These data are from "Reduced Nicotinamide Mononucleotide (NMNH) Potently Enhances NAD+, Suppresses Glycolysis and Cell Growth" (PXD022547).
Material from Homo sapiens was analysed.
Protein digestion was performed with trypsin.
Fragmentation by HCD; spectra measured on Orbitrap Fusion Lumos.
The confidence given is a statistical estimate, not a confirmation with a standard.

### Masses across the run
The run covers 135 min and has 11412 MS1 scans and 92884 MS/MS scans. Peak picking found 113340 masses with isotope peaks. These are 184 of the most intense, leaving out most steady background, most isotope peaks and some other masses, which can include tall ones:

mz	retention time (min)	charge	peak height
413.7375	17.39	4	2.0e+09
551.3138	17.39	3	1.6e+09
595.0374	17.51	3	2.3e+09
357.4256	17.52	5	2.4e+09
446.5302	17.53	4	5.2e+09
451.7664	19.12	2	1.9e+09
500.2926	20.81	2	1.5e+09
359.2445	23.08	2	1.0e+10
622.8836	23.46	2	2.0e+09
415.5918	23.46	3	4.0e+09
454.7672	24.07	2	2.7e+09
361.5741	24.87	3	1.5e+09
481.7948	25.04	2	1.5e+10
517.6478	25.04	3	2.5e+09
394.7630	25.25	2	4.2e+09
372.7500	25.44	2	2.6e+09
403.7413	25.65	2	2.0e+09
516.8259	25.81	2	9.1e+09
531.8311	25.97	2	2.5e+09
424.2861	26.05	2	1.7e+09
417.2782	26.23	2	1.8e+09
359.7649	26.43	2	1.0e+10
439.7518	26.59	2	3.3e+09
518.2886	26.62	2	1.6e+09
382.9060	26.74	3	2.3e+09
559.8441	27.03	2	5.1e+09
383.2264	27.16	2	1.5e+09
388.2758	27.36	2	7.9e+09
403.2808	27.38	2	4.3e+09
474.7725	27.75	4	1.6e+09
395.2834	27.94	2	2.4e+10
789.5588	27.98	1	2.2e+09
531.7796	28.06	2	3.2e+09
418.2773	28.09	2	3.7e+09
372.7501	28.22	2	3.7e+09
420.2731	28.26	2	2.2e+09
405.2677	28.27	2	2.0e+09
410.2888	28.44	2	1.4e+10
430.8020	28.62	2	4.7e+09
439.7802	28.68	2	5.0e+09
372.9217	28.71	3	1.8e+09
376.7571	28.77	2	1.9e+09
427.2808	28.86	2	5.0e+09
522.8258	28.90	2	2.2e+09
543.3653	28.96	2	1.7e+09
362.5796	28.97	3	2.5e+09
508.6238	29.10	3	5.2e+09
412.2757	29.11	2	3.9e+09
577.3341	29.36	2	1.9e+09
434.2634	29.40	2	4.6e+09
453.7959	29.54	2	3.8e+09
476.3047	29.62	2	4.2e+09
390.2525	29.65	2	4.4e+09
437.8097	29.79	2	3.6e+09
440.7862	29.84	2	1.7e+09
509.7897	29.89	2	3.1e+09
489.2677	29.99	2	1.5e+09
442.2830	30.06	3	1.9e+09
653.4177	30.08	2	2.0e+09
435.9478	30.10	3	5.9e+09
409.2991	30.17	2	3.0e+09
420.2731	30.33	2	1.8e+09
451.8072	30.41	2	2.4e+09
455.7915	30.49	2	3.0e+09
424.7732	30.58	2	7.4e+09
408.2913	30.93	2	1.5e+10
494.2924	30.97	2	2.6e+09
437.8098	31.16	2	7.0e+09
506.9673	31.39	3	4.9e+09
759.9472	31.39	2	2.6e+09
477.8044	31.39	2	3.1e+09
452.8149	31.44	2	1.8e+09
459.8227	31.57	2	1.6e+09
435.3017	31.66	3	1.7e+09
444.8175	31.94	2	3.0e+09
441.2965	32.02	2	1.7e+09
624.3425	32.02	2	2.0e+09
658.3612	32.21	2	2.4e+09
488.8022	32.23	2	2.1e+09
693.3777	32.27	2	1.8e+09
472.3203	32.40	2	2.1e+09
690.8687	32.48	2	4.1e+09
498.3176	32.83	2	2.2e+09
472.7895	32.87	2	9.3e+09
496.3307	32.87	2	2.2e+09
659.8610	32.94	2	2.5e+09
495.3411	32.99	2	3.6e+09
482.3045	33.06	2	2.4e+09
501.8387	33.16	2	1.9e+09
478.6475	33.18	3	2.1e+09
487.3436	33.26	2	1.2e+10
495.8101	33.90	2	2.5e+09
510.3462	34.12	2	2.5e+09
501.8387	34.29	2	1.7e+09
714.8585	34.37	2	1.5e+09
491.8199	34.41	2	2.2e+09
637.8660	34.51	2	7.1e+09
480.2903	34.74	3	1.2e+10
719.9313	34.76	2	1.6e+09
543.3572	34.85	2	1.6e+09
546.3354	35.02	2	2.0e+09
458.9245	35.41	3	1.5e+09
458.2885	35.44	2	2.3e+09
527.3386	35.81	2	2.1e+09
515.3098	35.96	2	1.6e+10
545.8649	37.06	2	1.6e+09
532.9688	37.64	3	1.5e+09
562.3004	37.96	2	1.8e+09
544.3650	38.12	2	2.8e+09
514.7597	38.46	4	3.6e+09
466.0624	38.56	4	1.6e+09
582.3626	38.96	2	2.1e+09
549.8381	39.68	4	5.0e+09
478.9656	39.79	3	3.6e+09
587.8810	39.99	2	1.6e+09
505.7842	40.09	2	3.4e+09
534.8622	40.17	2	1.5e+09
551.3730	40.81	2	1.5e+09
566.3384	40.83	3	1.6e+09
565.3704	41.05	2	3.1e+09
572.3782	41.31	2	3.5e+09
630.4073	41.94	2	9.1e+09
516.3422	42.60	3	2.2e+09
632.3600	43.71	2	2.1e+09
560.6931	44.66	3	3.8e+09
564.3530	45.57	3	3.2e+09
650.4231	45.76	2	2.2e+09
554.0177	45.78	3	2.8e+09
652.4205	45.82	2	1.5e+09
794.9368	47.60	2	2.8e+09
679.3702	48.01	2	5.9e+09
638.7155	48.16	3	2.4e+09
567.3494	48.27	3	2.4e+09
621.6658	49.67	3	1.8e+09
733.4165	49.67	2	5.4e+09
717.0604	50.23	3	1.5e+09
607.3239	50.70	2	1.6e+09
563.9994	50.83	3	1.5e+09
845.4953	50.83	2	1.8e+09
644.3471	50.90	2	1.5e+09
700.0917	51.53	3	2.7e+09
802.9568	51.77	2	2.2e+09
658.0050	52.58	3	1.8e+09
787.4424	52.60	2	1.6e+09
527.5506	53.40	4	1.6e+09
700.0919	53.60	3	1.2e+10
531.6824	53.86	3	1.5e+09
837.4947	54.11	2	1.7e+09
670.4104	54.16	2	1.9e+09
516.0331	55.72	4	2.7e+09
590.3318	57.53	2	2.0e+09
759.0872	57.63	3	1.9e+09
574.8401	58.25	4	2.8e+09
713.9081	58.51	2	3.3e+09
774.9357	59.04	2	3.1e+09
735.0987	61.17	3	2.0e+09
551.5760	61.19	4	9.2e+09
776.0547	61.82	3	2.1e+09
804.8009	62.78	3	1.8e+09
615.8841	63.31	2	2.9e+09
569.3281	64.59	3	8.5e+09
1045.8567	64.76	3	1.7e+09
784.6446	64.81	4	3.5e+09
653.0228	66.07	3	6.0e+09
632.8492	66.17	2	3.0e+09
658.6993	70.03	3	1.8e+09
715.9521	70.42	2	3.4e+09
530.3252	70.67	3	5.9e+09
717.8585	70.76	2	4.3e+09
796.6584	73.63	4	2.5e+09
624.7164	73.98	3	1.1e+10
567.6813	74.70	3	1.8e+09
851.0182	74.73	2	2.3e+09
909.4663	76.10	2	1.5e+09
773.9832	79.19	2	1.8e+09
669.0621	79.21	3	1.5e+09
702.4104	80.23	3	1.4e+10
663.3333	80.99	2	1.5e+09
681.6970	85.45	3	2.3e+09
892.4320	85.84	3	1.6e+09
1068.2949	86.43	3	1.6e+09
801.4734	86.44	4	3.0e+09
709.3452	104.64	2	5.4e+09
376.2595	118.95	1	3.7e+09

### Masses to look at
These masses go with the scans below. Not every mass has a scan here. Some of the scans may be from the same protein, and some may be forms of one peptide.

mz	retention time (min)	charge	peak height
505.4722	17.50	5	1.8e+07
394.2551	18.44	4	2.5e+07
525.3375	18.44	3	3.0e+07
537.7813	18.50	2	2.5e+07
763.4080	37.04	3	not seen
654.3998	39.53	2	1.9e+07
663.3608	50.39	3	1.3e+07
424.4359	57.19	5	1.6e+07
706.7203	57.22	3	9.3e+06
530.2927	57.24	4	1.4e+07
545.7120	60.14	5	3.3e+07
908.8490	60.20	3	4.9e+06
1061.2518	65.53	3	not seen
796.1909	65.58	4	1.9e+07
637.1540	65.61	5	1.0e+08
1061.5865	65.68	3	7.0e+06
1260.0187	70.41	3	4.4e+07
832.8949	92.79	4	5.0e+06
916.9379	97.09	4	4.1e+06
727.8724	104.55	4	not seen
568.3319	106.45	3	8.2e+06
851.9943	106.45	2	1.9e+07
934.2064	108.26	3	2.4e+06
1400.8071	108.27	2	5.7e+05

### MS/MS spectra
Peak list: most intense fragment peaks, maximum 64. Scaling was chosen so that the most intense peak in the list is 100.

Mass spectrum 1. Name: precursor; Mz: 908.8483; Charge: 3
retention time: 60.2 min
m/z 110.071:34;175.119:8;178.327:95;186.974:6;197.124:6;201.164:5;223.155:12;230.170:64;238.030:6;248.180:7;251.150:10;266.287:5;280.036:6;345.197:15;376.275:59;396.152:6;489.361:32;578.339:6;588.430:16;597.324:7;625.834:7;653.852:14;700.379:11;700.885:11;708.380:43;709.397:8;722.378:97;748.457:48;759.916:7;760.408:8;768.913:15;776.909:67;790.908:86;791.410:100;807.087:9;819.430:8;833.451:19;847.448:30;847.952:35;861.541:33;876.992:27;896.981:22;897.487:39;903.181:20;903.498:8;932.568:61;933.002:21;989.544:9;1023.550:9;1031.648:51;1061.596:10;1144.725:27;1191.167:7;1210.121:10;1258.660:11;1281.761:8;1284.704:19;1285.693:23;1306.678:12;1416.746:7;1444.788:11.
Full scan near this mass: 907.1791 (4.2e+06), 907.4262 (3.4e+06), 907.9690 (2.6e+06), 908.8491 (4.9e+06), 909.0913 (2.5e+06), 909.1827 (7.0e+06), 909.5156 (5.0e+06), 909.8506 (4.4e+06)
Possible peptides: {"(tmt)-DVMK(tmt)EMGGHHIVALC(cam)VLK(tmt)": 0.99}
From: Hypoxanthine-guanine phosphoribosyltransferase (HPRT1, P00492)
Peak annotations: immonium H at 110.071, int. HI-CO at 223.155, intact tag at 230.170, int. HI at 251.150, b1 at 345.197, y1 at 376.275, y2 at 489.361, y3 at 588.430, b8++ at 653.852, b9++ at 722.378, y4 at 748.457, b10++ at 790.908, b10++ isotope at 791.410, b11++ at 847.448, b11++ isotope at 847.952, y5 at 861.541, b12++ at 896.981, b12++ isotope at 897.487, precursor-NH3+++ at 903.181, b4 at 932.568, y7 at 1031.648, b5 at 1061.596, y8 at 1144.725, b8 at 1306.678

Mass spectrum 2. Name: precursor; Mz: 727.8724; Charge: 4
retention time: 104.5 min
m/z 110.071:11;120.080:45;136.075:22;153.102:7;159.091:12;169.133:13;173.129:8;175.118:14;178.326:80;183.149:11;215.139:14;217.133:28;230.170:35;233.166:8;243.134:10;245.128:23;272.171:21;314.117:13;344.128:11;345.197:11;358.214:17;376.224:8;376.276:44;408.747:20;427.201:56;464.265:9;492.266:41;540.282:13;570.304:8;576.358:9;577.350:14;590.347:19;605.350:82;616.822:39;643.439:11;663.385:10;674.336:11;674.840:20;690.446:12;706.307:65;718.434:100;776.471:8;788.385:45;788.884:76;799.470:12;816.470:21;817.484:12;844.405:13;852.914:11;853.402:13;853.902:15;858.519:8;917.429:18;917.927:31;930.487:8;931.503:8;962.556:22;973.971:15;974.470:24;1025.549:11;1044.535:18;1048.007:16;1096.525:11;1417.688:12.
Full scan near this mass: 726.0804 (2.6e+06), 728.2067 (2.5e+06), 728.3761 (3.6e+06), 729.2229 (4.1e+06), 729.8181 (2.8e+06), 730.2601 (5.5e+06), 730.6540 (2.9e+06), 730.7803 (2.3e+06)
Possible peptides: {"(tmt)-DFLLPFLEEPMDTEADLQFRPR": 0.99}
From: 26S proteasome non-ATPase regulatory subunit 3 (PSMD3, O43242)
Peak annotations: immonium F at 120.080, y1 at 175.118, int. LE-CO at 215.139, int. PF-CO at 217.133, intact tag at 230.170, int. LE at 243.134, int. PF at 245.128, y2 at 272.171, int. PMD at 344.128, b1 at 345.197, int. LPF at 358.214, y6++ at 408.747, a2 at 464.265, b2 at 492.266, a3 at 577.350, b3 at 605.350, y10++ at 616.822, y11++ at 674.336, b4 at 718.434, y13++ at 788.385, y13++ isotope at 788.884, y14++ at 852.914, y15++ at 917.429, y15++ isotope at 917.927, y7 at 931.503, b6 at 962.556, y16++ at 973.971, y16++ isotope at 974.470

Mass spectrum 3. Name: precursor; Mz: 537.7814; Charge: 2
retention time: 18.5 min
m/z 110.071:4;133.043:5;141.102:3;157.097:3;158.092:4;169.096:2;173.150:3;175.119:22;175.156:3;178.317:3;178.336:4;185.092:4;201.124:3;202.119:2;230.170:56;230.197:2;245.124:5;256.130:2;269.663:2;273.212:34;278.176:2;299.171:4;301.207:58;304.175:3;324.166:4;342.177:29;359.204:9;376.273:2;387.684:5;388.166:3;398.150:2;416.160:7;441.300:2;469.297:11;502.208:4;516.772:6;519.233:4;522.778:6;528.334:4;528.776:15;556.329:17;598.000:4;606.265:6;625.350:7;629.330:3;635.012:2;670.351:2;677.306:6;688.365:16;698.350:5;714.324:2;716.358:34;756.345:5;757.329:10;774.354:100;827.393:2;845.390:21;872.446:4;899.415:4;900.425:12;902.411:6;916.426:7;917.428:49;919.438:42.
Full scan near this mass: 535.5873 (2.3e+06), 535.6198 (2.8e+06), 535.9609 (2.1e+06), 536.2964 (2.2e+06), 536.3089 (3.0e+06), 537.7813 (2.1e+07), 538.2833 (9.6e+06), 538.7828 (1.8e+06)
Possible peptides: {"(tmt)-APASC(cam)PSR": 0.99}
From: R3H and coiled-coil domain-containing protein 1 (R3HCC1, Q9Y3T6)
Peak annotations: immonium C(cam) at 133.043, int. PA-CO at 141.102, int. PS-CO at 157.097, y1-NH3 at 158.092, int. PA at 169.096, y1 at 175.119, int. PS at 185.092, intact tag at 230.170, y2-NH3 at 245.124, int. PAS at 256.130, a1 at 273.212, b1 at 301.207, y3-NH3 at 342.177, y3 at 359.204, y7++ at 387.684, int. PASC(cam) at 416.160, a3 at 441.300, b3 at 469.297, y4-NH3 at 502.208, y4 at 519.233, a4 at 528.334, precursor-H2O++ at 528.776, b4 at 556.329, y5 at 606.265, y6 at 677.306, a5 at 688.365, b5-H2O at 698.350, b5 at 716.358, y7-H2O at 756.345, y7-NH3 at 757.329, y7 at 774.354

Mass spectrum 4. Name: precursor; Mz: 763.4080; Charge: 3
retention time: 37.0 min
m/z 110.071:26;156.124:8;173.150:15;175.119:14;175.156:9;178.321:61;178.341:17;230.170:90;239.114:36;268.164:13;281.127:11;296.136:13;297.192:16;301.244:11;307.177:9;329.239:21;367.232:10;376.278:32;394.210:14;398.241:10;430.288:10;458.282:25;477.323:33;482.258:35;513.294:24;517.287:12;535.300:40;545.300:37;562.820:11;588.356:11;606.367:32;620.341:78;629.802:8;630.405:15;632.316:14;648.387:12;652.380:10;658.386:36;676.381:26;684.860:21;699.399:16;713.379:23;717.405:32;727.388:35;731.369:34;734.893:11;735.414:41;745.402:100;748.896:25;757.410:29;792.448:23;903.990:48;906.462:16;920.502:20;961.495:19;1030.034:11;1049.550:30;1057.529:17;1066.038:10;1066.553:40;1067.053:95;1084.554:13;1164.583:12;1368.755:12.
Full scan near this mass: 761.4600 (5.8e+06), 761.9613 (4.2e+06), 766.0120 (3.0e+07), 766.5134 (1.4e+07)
Possible peptides: {"(tmt)-HDGK(tmt)EVDEGAWETK(tmt)": 0.99}
From: Protein LYRIC (MTDH, Q86UE4)
Peak annotations: immonium H at 110.071, intact tag at 230.170, b1 at 367.232, y1 at 376.278, y2 at 477.323, b2 at 482.258, b5++ at 513.294, b6++ at 562.820, y3-H2O at 588.356, y3 at 606.367, b7++ at 620.341, y9++ at 632.316, b8++ at 684.860, b9++ at 713.379, b10++ at 748.896, precursor-H2O+++ at 757.410, y4 at 792.448, y12++ at 903.990, b12++ at 906.462, y6 at 920.502, y13++ at 961.495, y7 at 1049.550, y8 at 1164.583

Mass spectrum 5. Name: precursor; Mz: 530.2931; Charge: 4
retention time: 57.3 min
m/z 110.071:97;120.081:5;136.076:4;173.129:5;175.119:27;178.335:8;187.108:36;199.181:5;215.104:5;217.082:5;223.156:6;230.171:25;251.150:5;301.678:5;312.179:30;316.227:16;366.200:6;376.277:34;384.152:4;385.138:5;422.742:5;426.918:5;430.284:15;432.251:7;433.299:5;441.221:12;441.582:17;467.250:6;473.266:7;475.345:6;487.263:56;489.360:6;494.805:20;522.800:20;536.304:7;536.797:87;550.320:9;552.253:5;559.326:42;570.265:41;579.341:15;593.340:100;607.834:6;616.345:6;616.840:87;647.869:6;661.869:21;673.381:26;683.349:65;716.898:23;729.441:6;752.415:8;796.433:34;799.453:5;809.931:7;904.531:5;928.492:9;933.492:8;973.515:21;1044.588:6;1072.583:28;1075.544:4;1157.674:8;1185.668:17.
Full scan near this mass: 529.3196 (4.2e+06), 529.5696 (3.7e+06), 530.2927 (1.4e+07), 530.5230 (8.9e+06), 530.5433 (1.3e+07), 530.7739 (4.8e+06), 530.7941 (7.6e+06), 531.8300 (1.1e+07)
Possible peptides: {"(tmt)-TRDELEVIHLIEEHR": 0.99}
From: RNA-binding protein RO60 (RO60, P10155)
Peak annotations: immonium H at 110.071, y1 at 175.119, int. IH-CO at 223.156, intact tag at 230.171, int. IH at 251.150, b3++ at 301.678, y2 at 312.179, b4++ at 366.200, b5++ at 422.742, y3 at 441.221, b9+++ at 441.582, y7++ at 467.250, b6++ at 487.263, b7++ at 536.797, y4-H2O at 552.253, y4 at 570.265, b8++ at 593.340, b9++ at 661.869, y5 at 683.349, y6 at 796.433, y7 at 933.492, b6 at 973.515, a7 at 1044.588, b7 at 1072.583, a8 at 1157.674, b8 at 1185.668

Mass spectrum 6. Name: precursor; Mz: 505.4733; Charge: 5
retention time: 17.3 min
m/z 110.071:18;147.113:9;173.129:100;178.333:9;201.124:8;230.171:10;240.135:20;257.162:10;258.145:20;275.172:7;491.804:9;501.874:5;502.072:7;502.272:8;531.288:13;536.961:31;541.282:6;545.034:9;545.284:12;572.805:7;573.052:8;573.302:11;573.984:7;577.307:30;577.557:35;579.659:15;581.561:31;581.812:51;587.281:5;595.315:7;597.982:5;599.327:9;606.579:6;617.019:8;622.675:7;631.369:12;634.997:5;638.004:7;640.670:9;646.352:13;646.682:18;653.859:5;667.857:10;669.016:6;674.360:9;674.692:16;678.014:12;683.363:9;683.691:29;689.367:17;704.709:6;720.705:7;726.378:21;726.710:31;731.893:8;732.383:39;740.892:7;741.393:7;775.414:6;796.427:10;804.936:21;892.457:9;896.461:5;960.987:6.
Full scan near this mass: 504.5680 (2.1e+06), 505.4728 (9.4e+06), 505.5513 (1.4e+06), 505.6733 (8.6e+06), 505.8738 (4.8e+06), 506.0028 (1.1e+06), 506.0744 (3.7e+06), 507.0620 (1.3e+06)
Possible peptides: unidentified

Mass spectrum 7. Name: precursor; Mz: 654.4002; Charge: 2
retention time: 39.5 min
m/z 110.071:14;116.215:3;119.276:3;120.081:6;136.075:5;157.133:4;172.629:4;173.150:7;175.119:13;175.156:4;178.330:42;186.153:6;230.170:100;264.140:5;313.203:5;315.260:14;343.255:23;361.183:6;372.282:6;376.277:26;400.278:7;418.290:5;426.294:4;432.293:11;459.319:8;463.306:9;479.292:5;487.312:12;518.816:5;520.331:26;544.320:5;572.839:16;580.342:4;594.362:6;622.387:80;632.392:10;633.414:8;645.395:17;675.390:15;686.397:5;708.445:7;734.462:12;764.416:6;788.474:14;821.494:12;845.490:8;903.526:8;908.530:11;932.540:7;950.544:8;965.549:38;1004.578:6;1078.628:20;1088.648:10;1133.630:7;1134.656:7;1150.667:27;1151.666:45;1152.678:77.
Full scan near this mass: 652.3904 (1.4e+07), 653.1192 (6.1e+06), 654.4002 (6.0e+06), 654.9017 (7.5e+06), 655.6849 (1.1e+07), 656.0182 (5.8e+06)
Possible peptides: {"(tmt)-LGSSTLGSK(tmt)": 0.99}
From: Isoform 2 of CLIP-associating protein 1 (CLASP1, Q7Z460-2) (or a close relative)
Peak annotations: intact tag at 230.170, a1 at 315.260, b1 at 343.255, a2 at 372.282, y1 at 376.277, b2 at 400.278, a3 at 459.319, y2 at 463.306, b3 at 487.312, y3 at 520.331, y4 at 633.414, precursor-H2O++ at 645.395, b5 at 675.390, y5 at 734.462, b6 at 788.474, y6 at 821.494, b7 at 845.490, y7 at 908.530, y8 at 965.549

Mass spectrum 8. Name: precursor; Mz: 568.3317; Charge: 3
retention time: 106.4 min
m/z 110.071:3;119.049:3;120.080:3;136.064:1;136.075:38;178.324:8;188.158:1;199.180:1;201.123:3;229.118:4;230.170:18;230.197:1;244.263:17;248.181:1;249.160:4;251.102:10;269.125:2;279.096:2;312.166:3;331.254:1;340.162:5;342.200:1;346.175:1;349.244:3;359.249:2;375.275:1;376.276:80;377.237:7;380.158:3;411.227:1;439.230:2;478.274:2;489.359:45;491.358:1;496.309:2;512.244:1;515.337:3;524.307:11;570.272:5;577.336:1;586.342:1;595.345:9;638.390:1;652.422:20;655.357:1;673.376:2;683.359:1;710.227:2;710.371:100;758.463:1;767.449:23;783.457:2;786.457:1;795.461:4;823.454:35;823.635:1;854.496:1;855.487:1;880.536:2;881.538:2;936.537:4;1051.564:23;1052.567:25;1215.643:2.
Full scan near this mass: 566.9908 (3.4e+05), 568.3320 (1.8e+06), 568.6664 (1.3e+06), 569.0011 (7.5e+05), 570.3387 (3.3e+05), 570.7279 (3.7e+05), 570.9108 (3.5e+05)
Possible peptides: {"(tmt)-FFADLLDYIK(tmt)": 0.99}
From: Hypoxanthine-guanine phosphoribosyltransferase (HPRT1, P00492)
Peak annotations: immonium F at 120.080, immonium Y at 136.075, int. DL-CO at 201.123, int. DL at 229.118, intact tag at 230.170, int. DY-CO at 251.102, int. DY at 279.096, int. DLL at 342.200, a1 at 349.244, y1-NH3 at 359.249, y1 at 376.276, b1 at 377.237, y2 at 489.359, a2 at 496.309, b2 at 524.307, b3-H2O at 577.336, b3 at 595.345, y3 at 652.422, b4 at 710.371, y4 at 767.449, a5 at 795.461, b5 at 823.454, y5 at 880.536, b6 at 936.537, b7 at 1051.564, b7 isotope at 1052.567

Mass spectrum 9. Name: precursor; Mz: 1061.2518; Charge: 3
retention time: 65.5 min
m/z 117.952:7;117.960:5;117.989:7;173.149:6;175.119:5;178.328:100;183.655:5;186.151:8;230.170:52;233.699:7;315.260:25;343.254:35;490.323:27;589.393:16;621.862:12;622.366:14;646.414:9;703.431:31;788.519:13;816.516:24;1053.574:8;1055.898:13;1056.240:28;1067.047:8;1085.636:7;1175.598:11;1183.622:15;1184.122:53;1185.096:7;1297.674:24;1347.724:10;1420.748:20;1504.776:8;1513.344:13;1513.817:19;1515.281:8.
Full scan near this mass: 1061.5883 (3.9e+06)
Possible peptides: {"(tmt)-IFVGGIPHNC(cam)GETELREYFK(tmt)K(tmt)": 0.90}
From: DAZ-associated protein 1 (DAZAP1, Q96EP5)
Peak annotations: intact tag at 230.170, a1 at 315.260, b1 at 343.254, b2 at 490.323, b3 at 589.393, b4 at 646.414, b5 at 703.431, a6 at 788.519, b6 at 816.516, y15++ at 1183.622

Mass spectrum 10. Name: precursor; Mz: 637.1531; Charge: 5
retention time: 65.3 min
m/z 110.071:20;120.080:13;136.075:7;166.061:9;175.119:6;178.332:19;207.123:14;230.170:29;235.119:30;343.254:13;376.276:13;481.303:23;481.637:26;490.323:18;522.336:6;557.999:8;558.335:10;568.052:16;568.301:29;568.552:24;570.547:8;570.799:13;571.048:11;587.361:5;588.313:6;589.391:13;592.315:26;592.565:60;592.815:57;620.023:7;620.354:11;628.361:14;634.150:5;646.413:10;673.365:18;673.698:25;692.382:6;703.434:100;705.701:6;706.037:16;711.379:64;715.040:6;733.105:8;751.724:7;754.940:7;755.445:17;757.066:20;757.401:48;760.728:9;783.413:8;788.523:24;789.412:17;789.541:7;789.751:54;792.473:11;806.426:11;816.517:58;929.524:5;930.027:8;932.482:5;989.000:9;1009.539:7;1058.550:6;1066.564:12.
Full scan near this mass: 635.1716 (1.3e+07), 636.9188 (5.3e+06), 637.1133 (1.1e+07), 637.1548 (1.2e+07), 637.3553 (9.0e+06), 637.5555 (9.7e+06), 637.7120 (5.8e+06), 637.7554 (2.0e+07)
Same neutral mass as scan 9, in a different charge state and at about the same time. Shared peaks include that scan's b1, b2, b3, b4, b5 and b6.
Possible peptides: {"(tmt)-IFVGGIPHNC(cam)GETELREYFK(tmt)K(tmt)": 0.99}
From: DAZ-associated protein 1 (DAZAP1, Q96EP5)
Peak annotations: immonium H at 110.071, immonium F at 120.080, immonium Y at 136.075, intact tag at 230.170, b1 at 343.254, y1 at 376.276, y7+++ at 481.303, y7+++ isotope at 481.637, b2 at 490.323, y4++ at 522.336, y9+++ at 557.999, y9+++ isotope at 558.335, b3 at 589.391, y11+++ at 620.023, y11+++ isotope at 620.354, b4 at 646.413, y12+++ at 673.365, y12+++ isotope at 673.698, b5 at 703.434, y13+++ at 711.379, y14+++ at 757.066, y14+++ isotope at 757.401, a6 at 788.523, y15+++ at 789.412, b6 at 816.517, y11++ at 929.524, y11++ isotope at 930.027, y12++ at 1009.539, y13++ at 1066.564

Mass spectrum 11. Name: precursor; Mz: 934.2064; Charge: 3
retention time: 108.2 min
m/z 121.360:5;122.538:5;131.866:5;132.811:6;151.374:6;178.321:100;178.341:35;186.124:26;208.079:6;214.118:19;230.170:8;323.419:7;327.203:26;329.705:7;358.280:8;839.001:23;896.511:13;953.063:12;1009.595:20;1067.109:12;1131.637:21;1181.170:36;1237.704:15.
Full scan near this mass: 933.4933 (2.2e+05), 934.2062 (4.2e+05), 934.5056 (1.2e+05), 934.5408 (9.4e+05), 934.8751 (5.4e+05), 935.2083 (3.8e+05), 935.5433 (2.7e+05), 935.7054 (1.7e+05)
Possible peptides: {"NVLIVEDIIDTGK(tmt)TMQTLLSLVR": 0.90}
From: Hypoxanthine-guanine phosphoribosyltransferase (HPRT1, P00492)
Peak annotations: a2 at 186.124, b2 at 214.118, intact tag at 230.170, b3 at 327.203, y13++ at 839.001, b8 at 896.511, y15++ at 953.063, b9 at 1009.595, y17++ at 1067.109, y18++ at 1131.637, y19++ at 1181.170, y20++ at 1237.704

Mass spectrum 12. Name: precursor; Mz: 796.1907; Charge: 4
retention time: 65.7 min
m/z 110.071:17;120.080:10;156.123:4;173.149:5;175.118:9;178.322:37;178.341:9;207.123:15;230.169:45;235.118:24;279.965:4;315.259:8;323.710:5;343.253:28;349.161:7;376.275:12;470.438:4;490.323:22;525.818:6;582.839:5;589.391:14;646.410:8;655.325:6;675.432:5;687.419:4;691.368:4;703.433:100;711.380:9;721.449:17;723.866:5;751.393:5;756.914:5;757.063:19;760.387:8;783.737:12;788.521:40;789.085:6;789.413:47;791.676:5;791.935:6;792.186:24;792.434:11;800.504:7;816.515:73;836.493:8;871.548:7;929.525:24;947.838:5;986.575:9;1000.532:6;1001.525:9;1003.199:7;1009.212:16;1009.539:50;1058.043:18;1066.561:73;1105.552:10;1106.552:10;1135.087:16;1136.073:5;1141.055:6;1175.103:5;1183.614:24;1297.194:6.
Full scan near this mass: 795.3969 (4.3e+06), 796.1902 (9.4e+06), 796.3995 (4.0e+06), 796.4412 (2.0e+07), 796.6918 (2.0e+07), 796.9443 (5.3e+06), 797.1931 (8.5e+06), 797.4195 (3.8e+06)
The same neutral mass as scan 9, in a different charge state and at about the same time. Recurring here: that scan's b1, b2, b3, b4, b5, b6 and y15++.
Possible peptides: {"(tmt)-IFVGGIPHNC(cam)GETELREYFK(tmt)K(tmt)": 0.99}
From: DAZ-associated protein 1 (DAZAP1, Q96EP5)
Peak annotations: immonium H at 110.071, immonium F at 120.080, int. PH-CO at 207.123, intact tag at 230.169, int. PH at 235.118, a1 at 315.259, b1 at 343.253, int. PHN at 349.161, y1 at 376.275, b2 at 490.323, b8++ at 525.818, b9++ at 582.839, b3 at 589.391, b4 at 646.410, b11++ at 691.368, b5 at 703.433, y13+++ at 711.380, y7++ at 721.449, y14+++ at 757.063, a6 at 788.521, y15+++ at 789.413, precursor-NH3++++ at 791.935, b6 at 816.515, y9++ at 836.493, y11++ at 929.525, y12-H2O++ at 1000.532, y12++ at 1009.539, y13-NH3++ at 1058.043, y13++ at 1066.561, y14++ at 1135.087, y15-NH3++ at 1175.103, y15++ at 1183.614

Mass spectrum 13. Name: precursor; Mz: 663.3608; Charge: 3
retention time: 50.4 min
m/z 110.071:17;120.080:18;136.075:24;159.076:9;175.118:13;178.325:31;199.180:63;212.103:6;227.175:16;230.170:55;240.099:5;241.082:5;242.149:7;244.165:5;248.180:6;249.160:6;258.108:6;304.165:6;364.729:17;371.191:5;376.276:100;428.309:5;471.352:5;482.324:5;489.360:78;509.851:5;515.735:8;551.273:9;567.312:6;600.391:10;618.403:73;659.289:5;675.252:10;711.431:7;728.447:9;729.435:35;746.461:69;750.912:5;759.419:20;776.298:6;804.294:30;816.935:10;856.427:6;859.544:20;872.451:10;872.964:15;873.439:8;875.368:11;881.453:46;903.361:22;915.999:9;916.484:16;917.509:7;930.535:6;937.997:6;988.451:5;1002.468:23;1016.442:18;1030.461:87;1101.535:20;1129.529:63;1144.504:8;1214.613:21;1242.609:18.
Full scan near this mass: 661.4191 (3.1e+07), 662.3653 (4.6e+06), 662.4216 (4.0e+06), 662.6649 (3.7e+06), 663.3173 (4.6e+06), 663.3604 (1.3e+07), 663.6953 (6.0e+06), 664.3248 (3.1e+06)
Possible peptides: {"LIEDGRGC(cam)EVIQEIK(tmt)": 0.99}
From: RNA-binding protein RO60 (RO60, P10155)
Peak annotations: a2 at 199.180, b2 at 227.175, intact tag at 230.170, int. QE-H2O at 240.099, int. IQ at 242.149, int. QE at 258.108, y4-H2O++ at 364.729, int. IQE at 371.191, y1 at 376.276, y2-H2O at 471.352, y2 at 489.360, b9++ at 515.735, y3-H2O at 600.391, y3 at 618.403, y4-H2O at 728.447, y4-NH3 at 729.435, y4 at 746.461, y11-NH3++ at 750.912, y11++ at 759.419, y12++ at 816.935, y5 at 859.544, y13-H2O++ at 872.451, y13++ at 881.453, y14++ at 937.997, a9 at 1002.468, b9 at 1030.461, a10 at 1101.535, b10 at 1129.529, a11 at 1214.613, b11 at 1242.609

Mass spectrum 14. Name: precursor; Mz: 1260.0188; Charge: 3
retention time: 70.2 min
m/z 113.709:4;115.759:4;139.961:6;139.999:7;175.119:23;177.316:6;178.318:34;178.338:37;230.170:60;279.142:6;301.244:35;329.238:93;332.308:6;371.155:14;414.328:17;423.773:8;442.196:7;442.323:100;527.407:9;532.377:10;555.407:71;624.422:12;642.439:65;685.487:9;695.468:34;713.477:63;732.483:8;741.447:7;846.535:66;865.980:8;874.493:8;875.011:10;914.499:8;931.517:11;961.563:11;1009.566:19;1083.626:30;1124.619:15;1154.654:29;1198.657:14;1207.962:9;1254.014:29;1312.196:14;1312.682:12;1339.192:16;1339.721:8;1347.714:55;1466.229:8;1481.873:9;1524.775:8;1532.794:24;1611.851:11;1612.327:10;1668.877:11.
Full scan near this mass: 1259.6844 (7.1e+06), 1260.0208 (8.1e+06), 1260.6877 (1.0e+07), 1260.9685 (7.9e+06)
Possible peptides: not identified

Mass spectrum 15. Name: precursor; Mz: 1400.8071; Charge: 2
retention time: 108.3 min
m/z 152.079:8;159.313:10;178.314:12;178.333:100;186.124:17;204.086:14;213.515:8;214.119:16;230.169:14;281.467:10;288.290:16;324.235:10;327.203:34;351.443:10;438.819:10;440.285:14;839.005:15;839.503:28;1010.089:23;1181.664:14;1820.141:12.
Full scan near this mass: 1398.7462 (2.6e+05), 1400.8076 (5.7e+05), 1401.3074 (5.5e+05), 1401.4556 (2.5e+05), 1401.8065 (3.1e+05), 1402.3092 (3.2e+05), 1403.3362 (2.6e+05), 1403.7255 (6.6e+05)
The same neutral mass as scan 11, in a different charge state and at about the same time. The peaks in common include scan 11's b2, b3 and y13++.
Possible peptides: {"NVLIVEDIIDTGK(tmt)TMQTLLSLVR": 0.60}
From: Hypoxanthine-guanine phosphoribosyltransferase (HPRT1, P00492), if the peptide is right
Peak annotations: a2 at 186.124, b2 at 214.119, intact tag at 230.169, b3 at 327.203, b4 at 440.285, y13++ at 839.005, y13++ isotope at 839.503

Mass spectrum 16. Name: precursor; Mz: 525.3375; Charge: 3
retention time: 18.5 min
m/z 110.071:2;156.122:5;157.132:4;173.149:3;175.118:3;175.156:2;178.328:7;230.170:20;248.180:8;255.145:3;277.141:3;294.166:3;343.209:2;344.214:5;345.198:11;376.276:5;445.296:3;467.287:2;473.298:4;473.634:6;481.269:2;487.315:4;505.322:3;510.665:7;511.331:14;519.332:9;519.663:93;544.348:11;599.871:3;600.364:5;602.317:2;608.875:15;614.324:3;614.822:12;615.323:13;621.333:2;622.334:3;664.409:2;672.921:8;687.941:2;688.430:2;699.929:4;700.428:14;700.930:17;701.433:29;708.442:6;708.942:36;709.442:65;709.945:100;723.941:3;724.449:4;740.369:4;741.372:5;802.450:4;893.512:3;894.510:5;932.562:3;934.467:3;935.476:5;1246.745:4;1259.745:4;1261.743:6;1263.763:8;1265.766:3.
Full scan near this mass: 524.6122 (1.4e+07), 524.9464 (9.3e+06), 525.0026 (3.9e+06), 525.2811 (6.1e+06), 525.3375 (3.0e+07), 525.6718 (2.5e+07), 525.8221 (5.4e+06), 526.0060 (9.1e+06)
Possible peptides: no confident match

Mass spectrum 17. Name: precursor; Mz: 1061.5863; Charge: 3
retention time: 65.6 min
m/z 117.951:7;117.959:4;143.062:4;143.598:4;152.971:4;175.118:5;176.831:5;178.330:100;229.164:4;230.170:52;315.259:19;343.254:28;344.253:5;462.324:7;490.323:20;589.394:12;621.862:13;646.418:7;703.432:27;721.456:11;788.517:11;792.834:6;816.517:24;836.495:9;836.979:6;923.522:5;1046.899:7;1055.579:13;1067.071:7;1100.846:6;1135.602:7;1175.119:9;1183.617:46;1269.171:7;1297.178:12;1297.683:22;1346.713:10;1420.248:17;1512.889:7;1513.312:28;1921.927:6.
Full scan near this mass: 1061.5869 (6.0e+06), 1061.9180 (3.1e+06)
Possible peptides: {"(tmt)-IFVGGIPHNC(cam)GETELREYFK(tmt)K(tmt) at M+1": 0.90}
From: DAZ-associated protein 1 (DAZAP1, Q96EP5)
Peak annotations: intact tag at 230.170, a1 at 315.259, b1 at 343.254, a2 at 462.324, b2 at 490.323, b3 at 589.394, b4 at 646.418, b5 at 703.432, y7++ at 721.456, a6 at 788.517, b6 at 816.517, y9++ at 836.495, precursor-NH3+++ at 1055.579, y15-NH3++ at 1175.119, y15++ at 1183.617, y18++ at 1297.178, y18++ isotope at 1297.683, y19++ at 1346.713, y20++ at 1420.248

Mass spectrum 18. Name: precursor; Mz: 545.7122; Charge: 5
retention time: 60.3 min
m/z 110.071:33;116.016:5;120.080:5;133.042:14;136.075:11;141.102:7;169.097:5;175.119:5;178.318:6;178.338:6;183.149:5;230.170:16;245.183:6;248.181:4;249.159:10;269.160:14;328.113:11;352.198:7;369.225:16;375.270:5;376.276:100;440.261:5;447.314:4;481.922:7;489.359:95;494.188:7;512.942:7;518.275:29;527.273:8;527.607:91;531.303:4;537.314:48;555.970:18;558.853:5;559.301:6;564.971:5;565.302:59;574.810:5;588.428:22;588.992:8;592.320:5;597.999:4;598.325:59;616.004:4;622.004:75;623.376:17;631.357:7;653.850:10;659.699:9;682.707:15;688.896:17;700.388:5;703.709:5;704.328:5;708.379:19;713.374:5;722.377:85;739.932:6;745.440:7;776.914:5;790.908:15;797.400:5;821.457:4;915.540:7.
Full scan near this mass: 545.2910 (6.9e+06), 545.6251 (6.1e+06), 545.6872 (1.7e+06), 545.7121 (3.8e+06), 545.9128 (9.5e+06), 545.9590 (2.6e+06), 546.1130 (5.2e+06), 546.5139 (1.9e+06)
The same neutral mass as scan 1, in a different charge state and at about the same time. Shared peaks include scan 1's b8++, b9++, b10++, y1, y2 and y3.
Possible peptides: {"(tmt)-DVMK(tmt)EMGGHHIVALC(cam)VLK(tmt)": 0.99}
From: Hypoxanthine-guanine phosphoribosyltransferase (HPRT1, P00492)
Peak annotations: immonium H at 110.071, immonium C(cam) at 133.042, intact tag at 230.170, y2++ at 245.183, y1 at 376.276, b9+++ at 481.922, y2 at 489.359, b10+++ at 527.607, b5++ at 531.303, b11+++ at 565.302, y3 at 588.428, b12+++ at 598.325, b13+++ at 622.004, b8++ at 653.850, b14+++ at 659.699, b9-H2O++ at 713.374, b9++ at 722.377, b10++ at 790.908, b4-NH3 at 915.540

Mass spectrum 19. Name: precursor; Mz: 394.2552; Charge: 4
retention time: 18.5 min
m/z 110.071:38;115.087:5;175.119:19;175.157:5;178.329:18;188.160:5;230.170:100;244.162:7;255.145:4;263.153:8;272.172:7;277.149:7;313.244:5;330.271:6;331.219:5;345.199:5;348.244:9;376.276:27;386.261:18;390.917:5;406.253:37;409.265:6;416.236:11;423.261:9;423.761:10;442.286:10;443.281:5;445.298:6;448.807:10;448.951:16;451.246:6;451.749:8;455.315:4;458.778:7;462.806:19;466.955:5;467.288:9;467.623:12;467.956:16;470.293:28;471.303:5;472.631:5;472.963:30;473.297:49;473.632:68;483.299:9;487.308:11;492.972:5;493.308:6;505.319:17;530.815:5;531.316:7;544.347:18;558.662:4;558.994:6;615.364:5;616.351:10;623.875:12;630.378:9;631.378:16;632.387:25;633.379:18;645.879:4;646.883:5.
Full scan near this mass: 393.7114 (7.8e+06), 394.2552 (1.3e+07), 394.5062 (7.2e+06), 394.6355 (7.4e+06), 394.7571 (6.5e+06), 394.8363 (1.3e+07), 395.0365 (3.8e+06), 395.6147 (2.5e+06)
Possible peptides: {"(tmt)-TRPK(tmt)QEK(tmt)": 0.90}
From: Protein LYRIC (MTDH, Q86UE4)
Peak annotations: intact tag at 230.170, b2++ at 244.162, b1 at 331.219, y1 at 376.276, b4-NH3++ at 462.806, b2-NH3 at 470.293, y2-H2O at 487.308, y2 at 505.319, y5++ at 544.347, y3-H2O at 615.364, y3-NH3 at 616.351, y3 at 633.379

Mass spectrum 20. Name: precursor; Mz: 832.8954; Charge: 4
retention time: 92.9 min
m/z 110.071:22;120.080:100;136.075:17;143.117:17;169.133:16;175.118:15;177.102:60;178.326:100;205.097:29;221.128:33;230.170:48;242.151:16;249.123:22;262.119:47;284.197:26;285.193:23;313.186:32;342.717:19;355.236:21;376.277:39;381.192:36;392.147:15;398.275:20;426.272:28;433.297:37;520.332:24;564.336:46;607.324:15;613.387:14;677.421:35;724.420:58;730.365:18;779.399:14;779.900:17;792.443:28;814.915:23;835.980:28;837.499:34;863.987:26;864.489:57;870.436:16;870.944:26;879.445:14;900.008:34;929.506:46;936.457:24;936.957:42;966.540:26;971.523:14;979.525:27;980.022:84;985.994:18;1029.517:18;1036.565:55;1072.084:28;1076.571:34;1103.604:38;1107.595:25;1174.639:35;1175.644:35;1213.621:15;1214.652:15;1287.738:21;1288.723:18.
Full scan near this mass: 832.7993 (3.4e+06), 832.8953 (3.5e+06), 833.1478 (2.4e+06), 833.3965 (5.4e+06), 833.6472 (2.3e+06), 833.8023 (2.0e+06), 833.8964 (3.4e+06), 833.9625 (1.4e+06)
Possible peptides: {"GFGFITFEDEQSVDQAVNMHFHDIMGK(tmt)": 0.99}
From: DAZ-associated protein 1 (DAZAP1, Q96EP5)
Peak annotations: immonium H at 110.071, immonium F at 120.080, a2 at 177.102, b2 at 205.097, intact tag at 230.170, b3 at 262.119, y1 at 376.277, int. FED at 392.147, y2 at 433.297, y3 at 564.336, y8++ at 607.324, y4 at 677.421, y11++ at 779.399, y11++ isotope at 779.900, y5 at 792.443, y12++ at 814.915, y13-NH3++ at 870.436, y13-NH3++ isotope at 870.944, y6 at 929.506, y14++ at 936.457, y14++ isotope at 936.957, y15++ at 985.994, y16++ at 1029.517, y7 at 1076.571, y8 at 1213.621

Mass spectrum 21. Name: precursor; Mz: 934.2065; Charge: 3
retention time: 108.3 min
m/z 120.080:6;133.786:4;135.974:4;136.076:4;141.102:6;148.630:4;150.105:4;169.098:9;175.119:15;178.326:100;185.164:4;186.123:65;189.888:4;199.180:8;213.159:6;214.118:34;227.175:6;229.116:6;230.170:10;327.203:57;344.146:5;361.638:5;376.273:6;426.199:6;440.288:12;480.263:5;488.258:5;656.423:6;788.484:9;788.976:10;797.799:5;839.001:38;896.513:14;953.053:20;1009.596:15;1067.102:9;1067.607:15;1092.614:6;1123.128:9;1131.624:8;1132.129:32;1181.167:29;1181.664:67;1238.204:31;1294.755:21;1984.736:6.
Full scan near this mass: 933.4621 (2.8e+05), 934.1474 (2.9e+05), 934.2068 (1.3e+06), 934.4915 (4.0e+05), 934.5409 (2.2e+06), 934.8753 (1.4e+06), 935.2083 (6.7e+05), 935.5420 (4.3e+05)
The same precursor as scan 11 and at about the same time. Shared peaks include that scan's b3, b8, b9, y13++, y15++, y17++, y18++ and y19++.
Possible peptides: {"NVLIVEDIIDTGK(tmt)TMQTLLSLVR": 0.90}
From: Hypoxanthine-guanine phosphoribosyltransferase (HPRT1, P00492)
Peak annotations: y1 at 175.119, int. VL-CO at 185.164, a2 at 186.123, int. LI-CO at 199.180, int. VL at 213.159, b2 at 214.118, int. LI at 227.175, int. VE at 229.116, intact tag at 230.170, b3 at 327.203, int. VED at 344.146, b4 at 440.288, y12++ at 788.484, y13++ at 839.001, b8 at 896.513, y15++ at 953.053, b9 at 1009.596, y17++ at 1067.102, y17++ isotope at 1067.607, y18-NH3++ at 1123.128, y18++ at 1131.624, y19++ at 1181.167, y19++ isotope at 1181.664

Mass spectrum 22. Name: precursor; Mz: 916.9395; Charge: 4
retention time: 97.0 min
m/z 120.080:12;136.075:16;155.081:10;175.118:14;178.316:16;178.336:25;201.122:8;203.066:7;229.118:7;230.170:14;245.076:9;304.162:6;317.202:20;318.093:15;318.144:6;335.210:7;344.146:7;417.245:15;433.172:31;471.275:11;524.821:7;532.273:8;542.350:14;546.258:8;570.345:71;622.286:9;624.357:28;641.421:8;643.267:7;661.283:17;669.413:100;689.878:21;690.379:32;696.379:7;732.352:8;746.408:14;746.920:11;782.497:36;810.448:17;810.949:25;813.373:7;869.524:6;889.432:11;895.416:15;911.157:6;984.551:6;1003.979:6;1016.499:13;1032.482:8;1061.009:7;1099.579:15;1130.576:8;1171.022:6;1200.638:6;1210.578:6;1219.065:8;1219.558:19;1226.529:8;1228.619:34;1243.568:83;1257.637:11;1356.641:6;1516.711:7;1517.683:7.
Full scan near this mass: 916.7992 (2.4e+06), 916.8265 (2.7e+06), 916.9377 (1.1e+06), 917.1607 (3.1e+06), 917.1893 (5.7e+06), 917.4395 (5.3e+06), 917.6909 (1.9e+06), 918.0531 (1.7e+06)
Possible peptides: {"(tmt)-SPGVVISDDEPGYDLDLFC(cam)IPNHYAEDLER": 0.99}
From: Hypoxanthine-guanine phosphoribosyltransferase (HPRT1, P00492)
Peak annotations: immonium F at 120.080, immonium Y at 136.075, int. PG at 155.081, y1 at 175.118, int. IS at 201.122, int. SD at 203.066, int. DL at 229.118, intact tag at 230.170, int. DE at 245.076, y2 at 304.162, b1 at 317.202, int. SDD at 318.093, int. PGY at 318.144, int. DLD at 344.146, y3 at 417.245, int. PGYD at 433.172, b3 at 471.275, y4 at 532.273, a4 at 542.350, int. PGYDL at 546.258, b4 at 570.345, y10++ at 622.286, a5 at 641.421, int. PGYDLD at 661.283, b5 at 669.413, y6 at 732.352, b6 at 782.497, b7 at 869.524, y7 at 895.416, b8 at 984.551, y8 at 1032.482, b9 at 1099.579, a10 at 1200.638, y20++ at 1219.065, y20++ isotope at 1219.558, y10-NH3 at 1226.529, b10 at 1228.619, y10 at 1243.568, y11 at 1356.641

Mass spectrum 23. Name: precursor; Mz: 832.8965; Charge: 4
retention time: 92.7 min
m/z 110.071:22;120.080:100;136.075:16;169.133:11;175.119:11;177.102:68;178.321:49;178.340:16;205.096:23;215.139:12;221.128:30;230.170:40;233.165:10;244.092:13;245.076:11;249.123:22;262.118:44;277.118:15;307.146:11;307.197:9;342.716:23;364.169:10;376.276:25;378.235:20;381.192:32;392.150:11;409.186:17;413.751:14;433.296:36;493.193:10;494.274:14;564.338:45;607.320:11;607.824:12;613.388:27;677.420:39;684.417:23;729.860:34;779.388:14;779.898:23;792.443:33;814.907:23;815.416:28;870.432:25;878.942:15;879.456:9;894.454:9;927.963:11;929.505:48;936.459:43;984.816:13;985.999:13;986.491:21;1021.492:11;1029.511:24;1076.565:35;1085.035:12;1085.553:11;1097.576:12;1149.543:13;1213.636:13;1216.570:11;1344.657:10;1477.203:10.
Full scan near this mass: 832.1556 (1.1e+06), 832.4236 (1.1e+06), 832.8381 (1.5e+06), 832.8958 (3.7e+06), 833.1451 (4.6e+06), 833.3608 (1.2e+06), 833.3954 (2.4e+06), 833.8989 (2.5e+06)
Same precursor as scan 20 and at about the same time. Shared peaks include scan 20's y7, y8, y8++, y11++, y12++, y14++, y15++ and y16++.
Possible peptides: {"GFGFITFEDEQSVDQAVNMHFHDIMGK(tmt)": 0.99}
From: DAZ-associated protein 1 (DAZAP1, Q96EP5)
Peak annotations: immonium H at 110.071, immonium F at 120.080, a2 at 177.102, b2 at 205.096, int. IT at 215.139, int. TF-CO at 221.128, intact tag at 230.170, int. DQ at 244.092, int. ED at 245.076, int. TF at 249.123, b3 at 262.118, int. FE at 277.118, y1 at 376.276, a4 at 381.192, b4 at 409.186, y2 at 433.296, int. TFED at 493.193, y3 at 564.338, y8++ at 607.320, y8++ isotope at 607.824, y4 at 677.420, y10++ at 729.860, y11++ at 779.388, y5 at 792.443, y12++ at 814.907, y12++ isotope at 815.416, y13-NH3++ at 870.432, y13++ at 878.942, y14-NH3++ at 927.963, y6 at 929.505, y14++ at 936.459, y15++ at 985.999, y15++ isotope at 986.491, y16++ at 1029.511, y7 at 1076.565, y17-NH3++ at 1085.035, y18-NH3++ at 1149.543, y8 at 1213.636, y9 at 1344.657

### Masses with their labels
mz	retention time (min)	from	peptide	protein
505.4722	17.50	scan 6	unassigned	-
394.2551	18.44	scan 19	(tmt)-TRPK(tmt)QEK(tmt)	MTDH
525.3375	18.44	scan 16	unassigned	-
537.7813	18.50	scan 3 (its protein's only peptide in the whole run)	(tmt)-APASC(cam)PSR	R3HCC1 (rests on one peptide)
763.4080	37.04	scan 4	(tmt)-HDGK(tmt)EVDEGAWETK(tmt)	MTDH
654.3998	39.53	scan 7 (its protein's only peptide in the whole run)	(tmt)-LGSSTLGSK(tmt)	CLASP1 (or a close relative) (rests on one peptide)
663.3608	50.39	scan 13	LIEDGRGC(cam)EVIQEIK(tmt)	RO60
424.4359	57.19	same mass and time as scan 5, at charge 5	(tmt)-TRDELEVIHLIEEHR	RO60
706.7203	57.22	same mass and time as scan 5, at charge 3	(tmt)-TRDELEVIHLIEEHR	RO60
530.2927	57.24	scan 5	(tmt)-TRDELEVIHLIEEHR	RO60
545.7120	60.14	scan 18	(tmt)-DVMK(tmt)EMGGHHIVALC(cam)VLK(tmt)	HPRT1
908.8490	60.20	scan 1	(tmt)-DVMK(tmt)EMGGHHIVALC(cam)VLK(tmt)	HPRT1
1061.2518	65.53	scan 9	(tmt)-IFVGGIPHNC(cam)GETELREYFK(tmt)K(tmt)	DAZAP1
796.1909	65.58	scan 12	(tmt)-IFVGGIPHNC(cam)GETELREYFK(tmt)K(tmt)	DAZAP1
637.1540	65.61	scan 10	(tmt)-IFVGGIPHNC(cam)GETELREYFK(tmt)K(tmt)	DAZAP1
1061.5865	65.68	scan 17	(tmt)-IFVGGIPHNC(cam)GETELREYFK(tmt)K(tmt) at M+1	DAZAP1
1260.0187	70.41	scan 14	unassigned	-
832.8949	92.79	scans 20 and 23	GFGFITFEDEQSVDQAVNMHFHDIMGK(tmt)	DAZAP1
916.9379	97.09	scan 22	(tmt)-SPGVVISDDEPGYDLDLFC(cam)IPNHYAEDLER	HPRT1
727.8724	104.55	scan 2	(tmt)-DFLLPFLEEPMDTEADLQFRPR	PSMD3
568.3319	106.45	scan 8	(tmt)-FFADLLDYIK(tmt)	HPRT1
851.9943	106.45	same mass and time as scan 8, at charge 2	(tmt)-FFADLLDYIK(tmt)	HPRT1
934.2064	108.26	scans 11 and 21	NVLIVEDIIDTGK(tmt)TMQTLLSLVR	HPRT1
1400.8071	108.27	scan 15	NVLIVEDIIDTGK(tmt)TMQTLLSLVR (uncertain)	HPRT1, if the peptide is right

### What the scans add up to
- Scans 1, 8, 11, 18, 21 and 22: 4 peptides of Hypoxanthine-guanine phosphoribosyltransferase (HPRT1, P00492). These scans cover residues 5-34, 52-69, 74-83 and 129-151 of its 218 residues. Scan 15 may belong here too.
- Scans 4 and 19: 2 peptides of Protein LYRIC (MTDH, Q86UE4). These scans cover residues 182-195 and 480-486 of its 582 residues.
- Scans 5 and 13: 2 peptides of RNA-binding protein RO60 (RO60, P10155). These scans cover residues 64-78 and 238-252 of its 538 residues.
- Scans 9, 10, 12, 17, 20 and 23: 2 peptides of DAZ-associated protein 1 (DAZAP1, Q96EP5). These scans cover residues 115-135 and 155-181 of its 407 residues.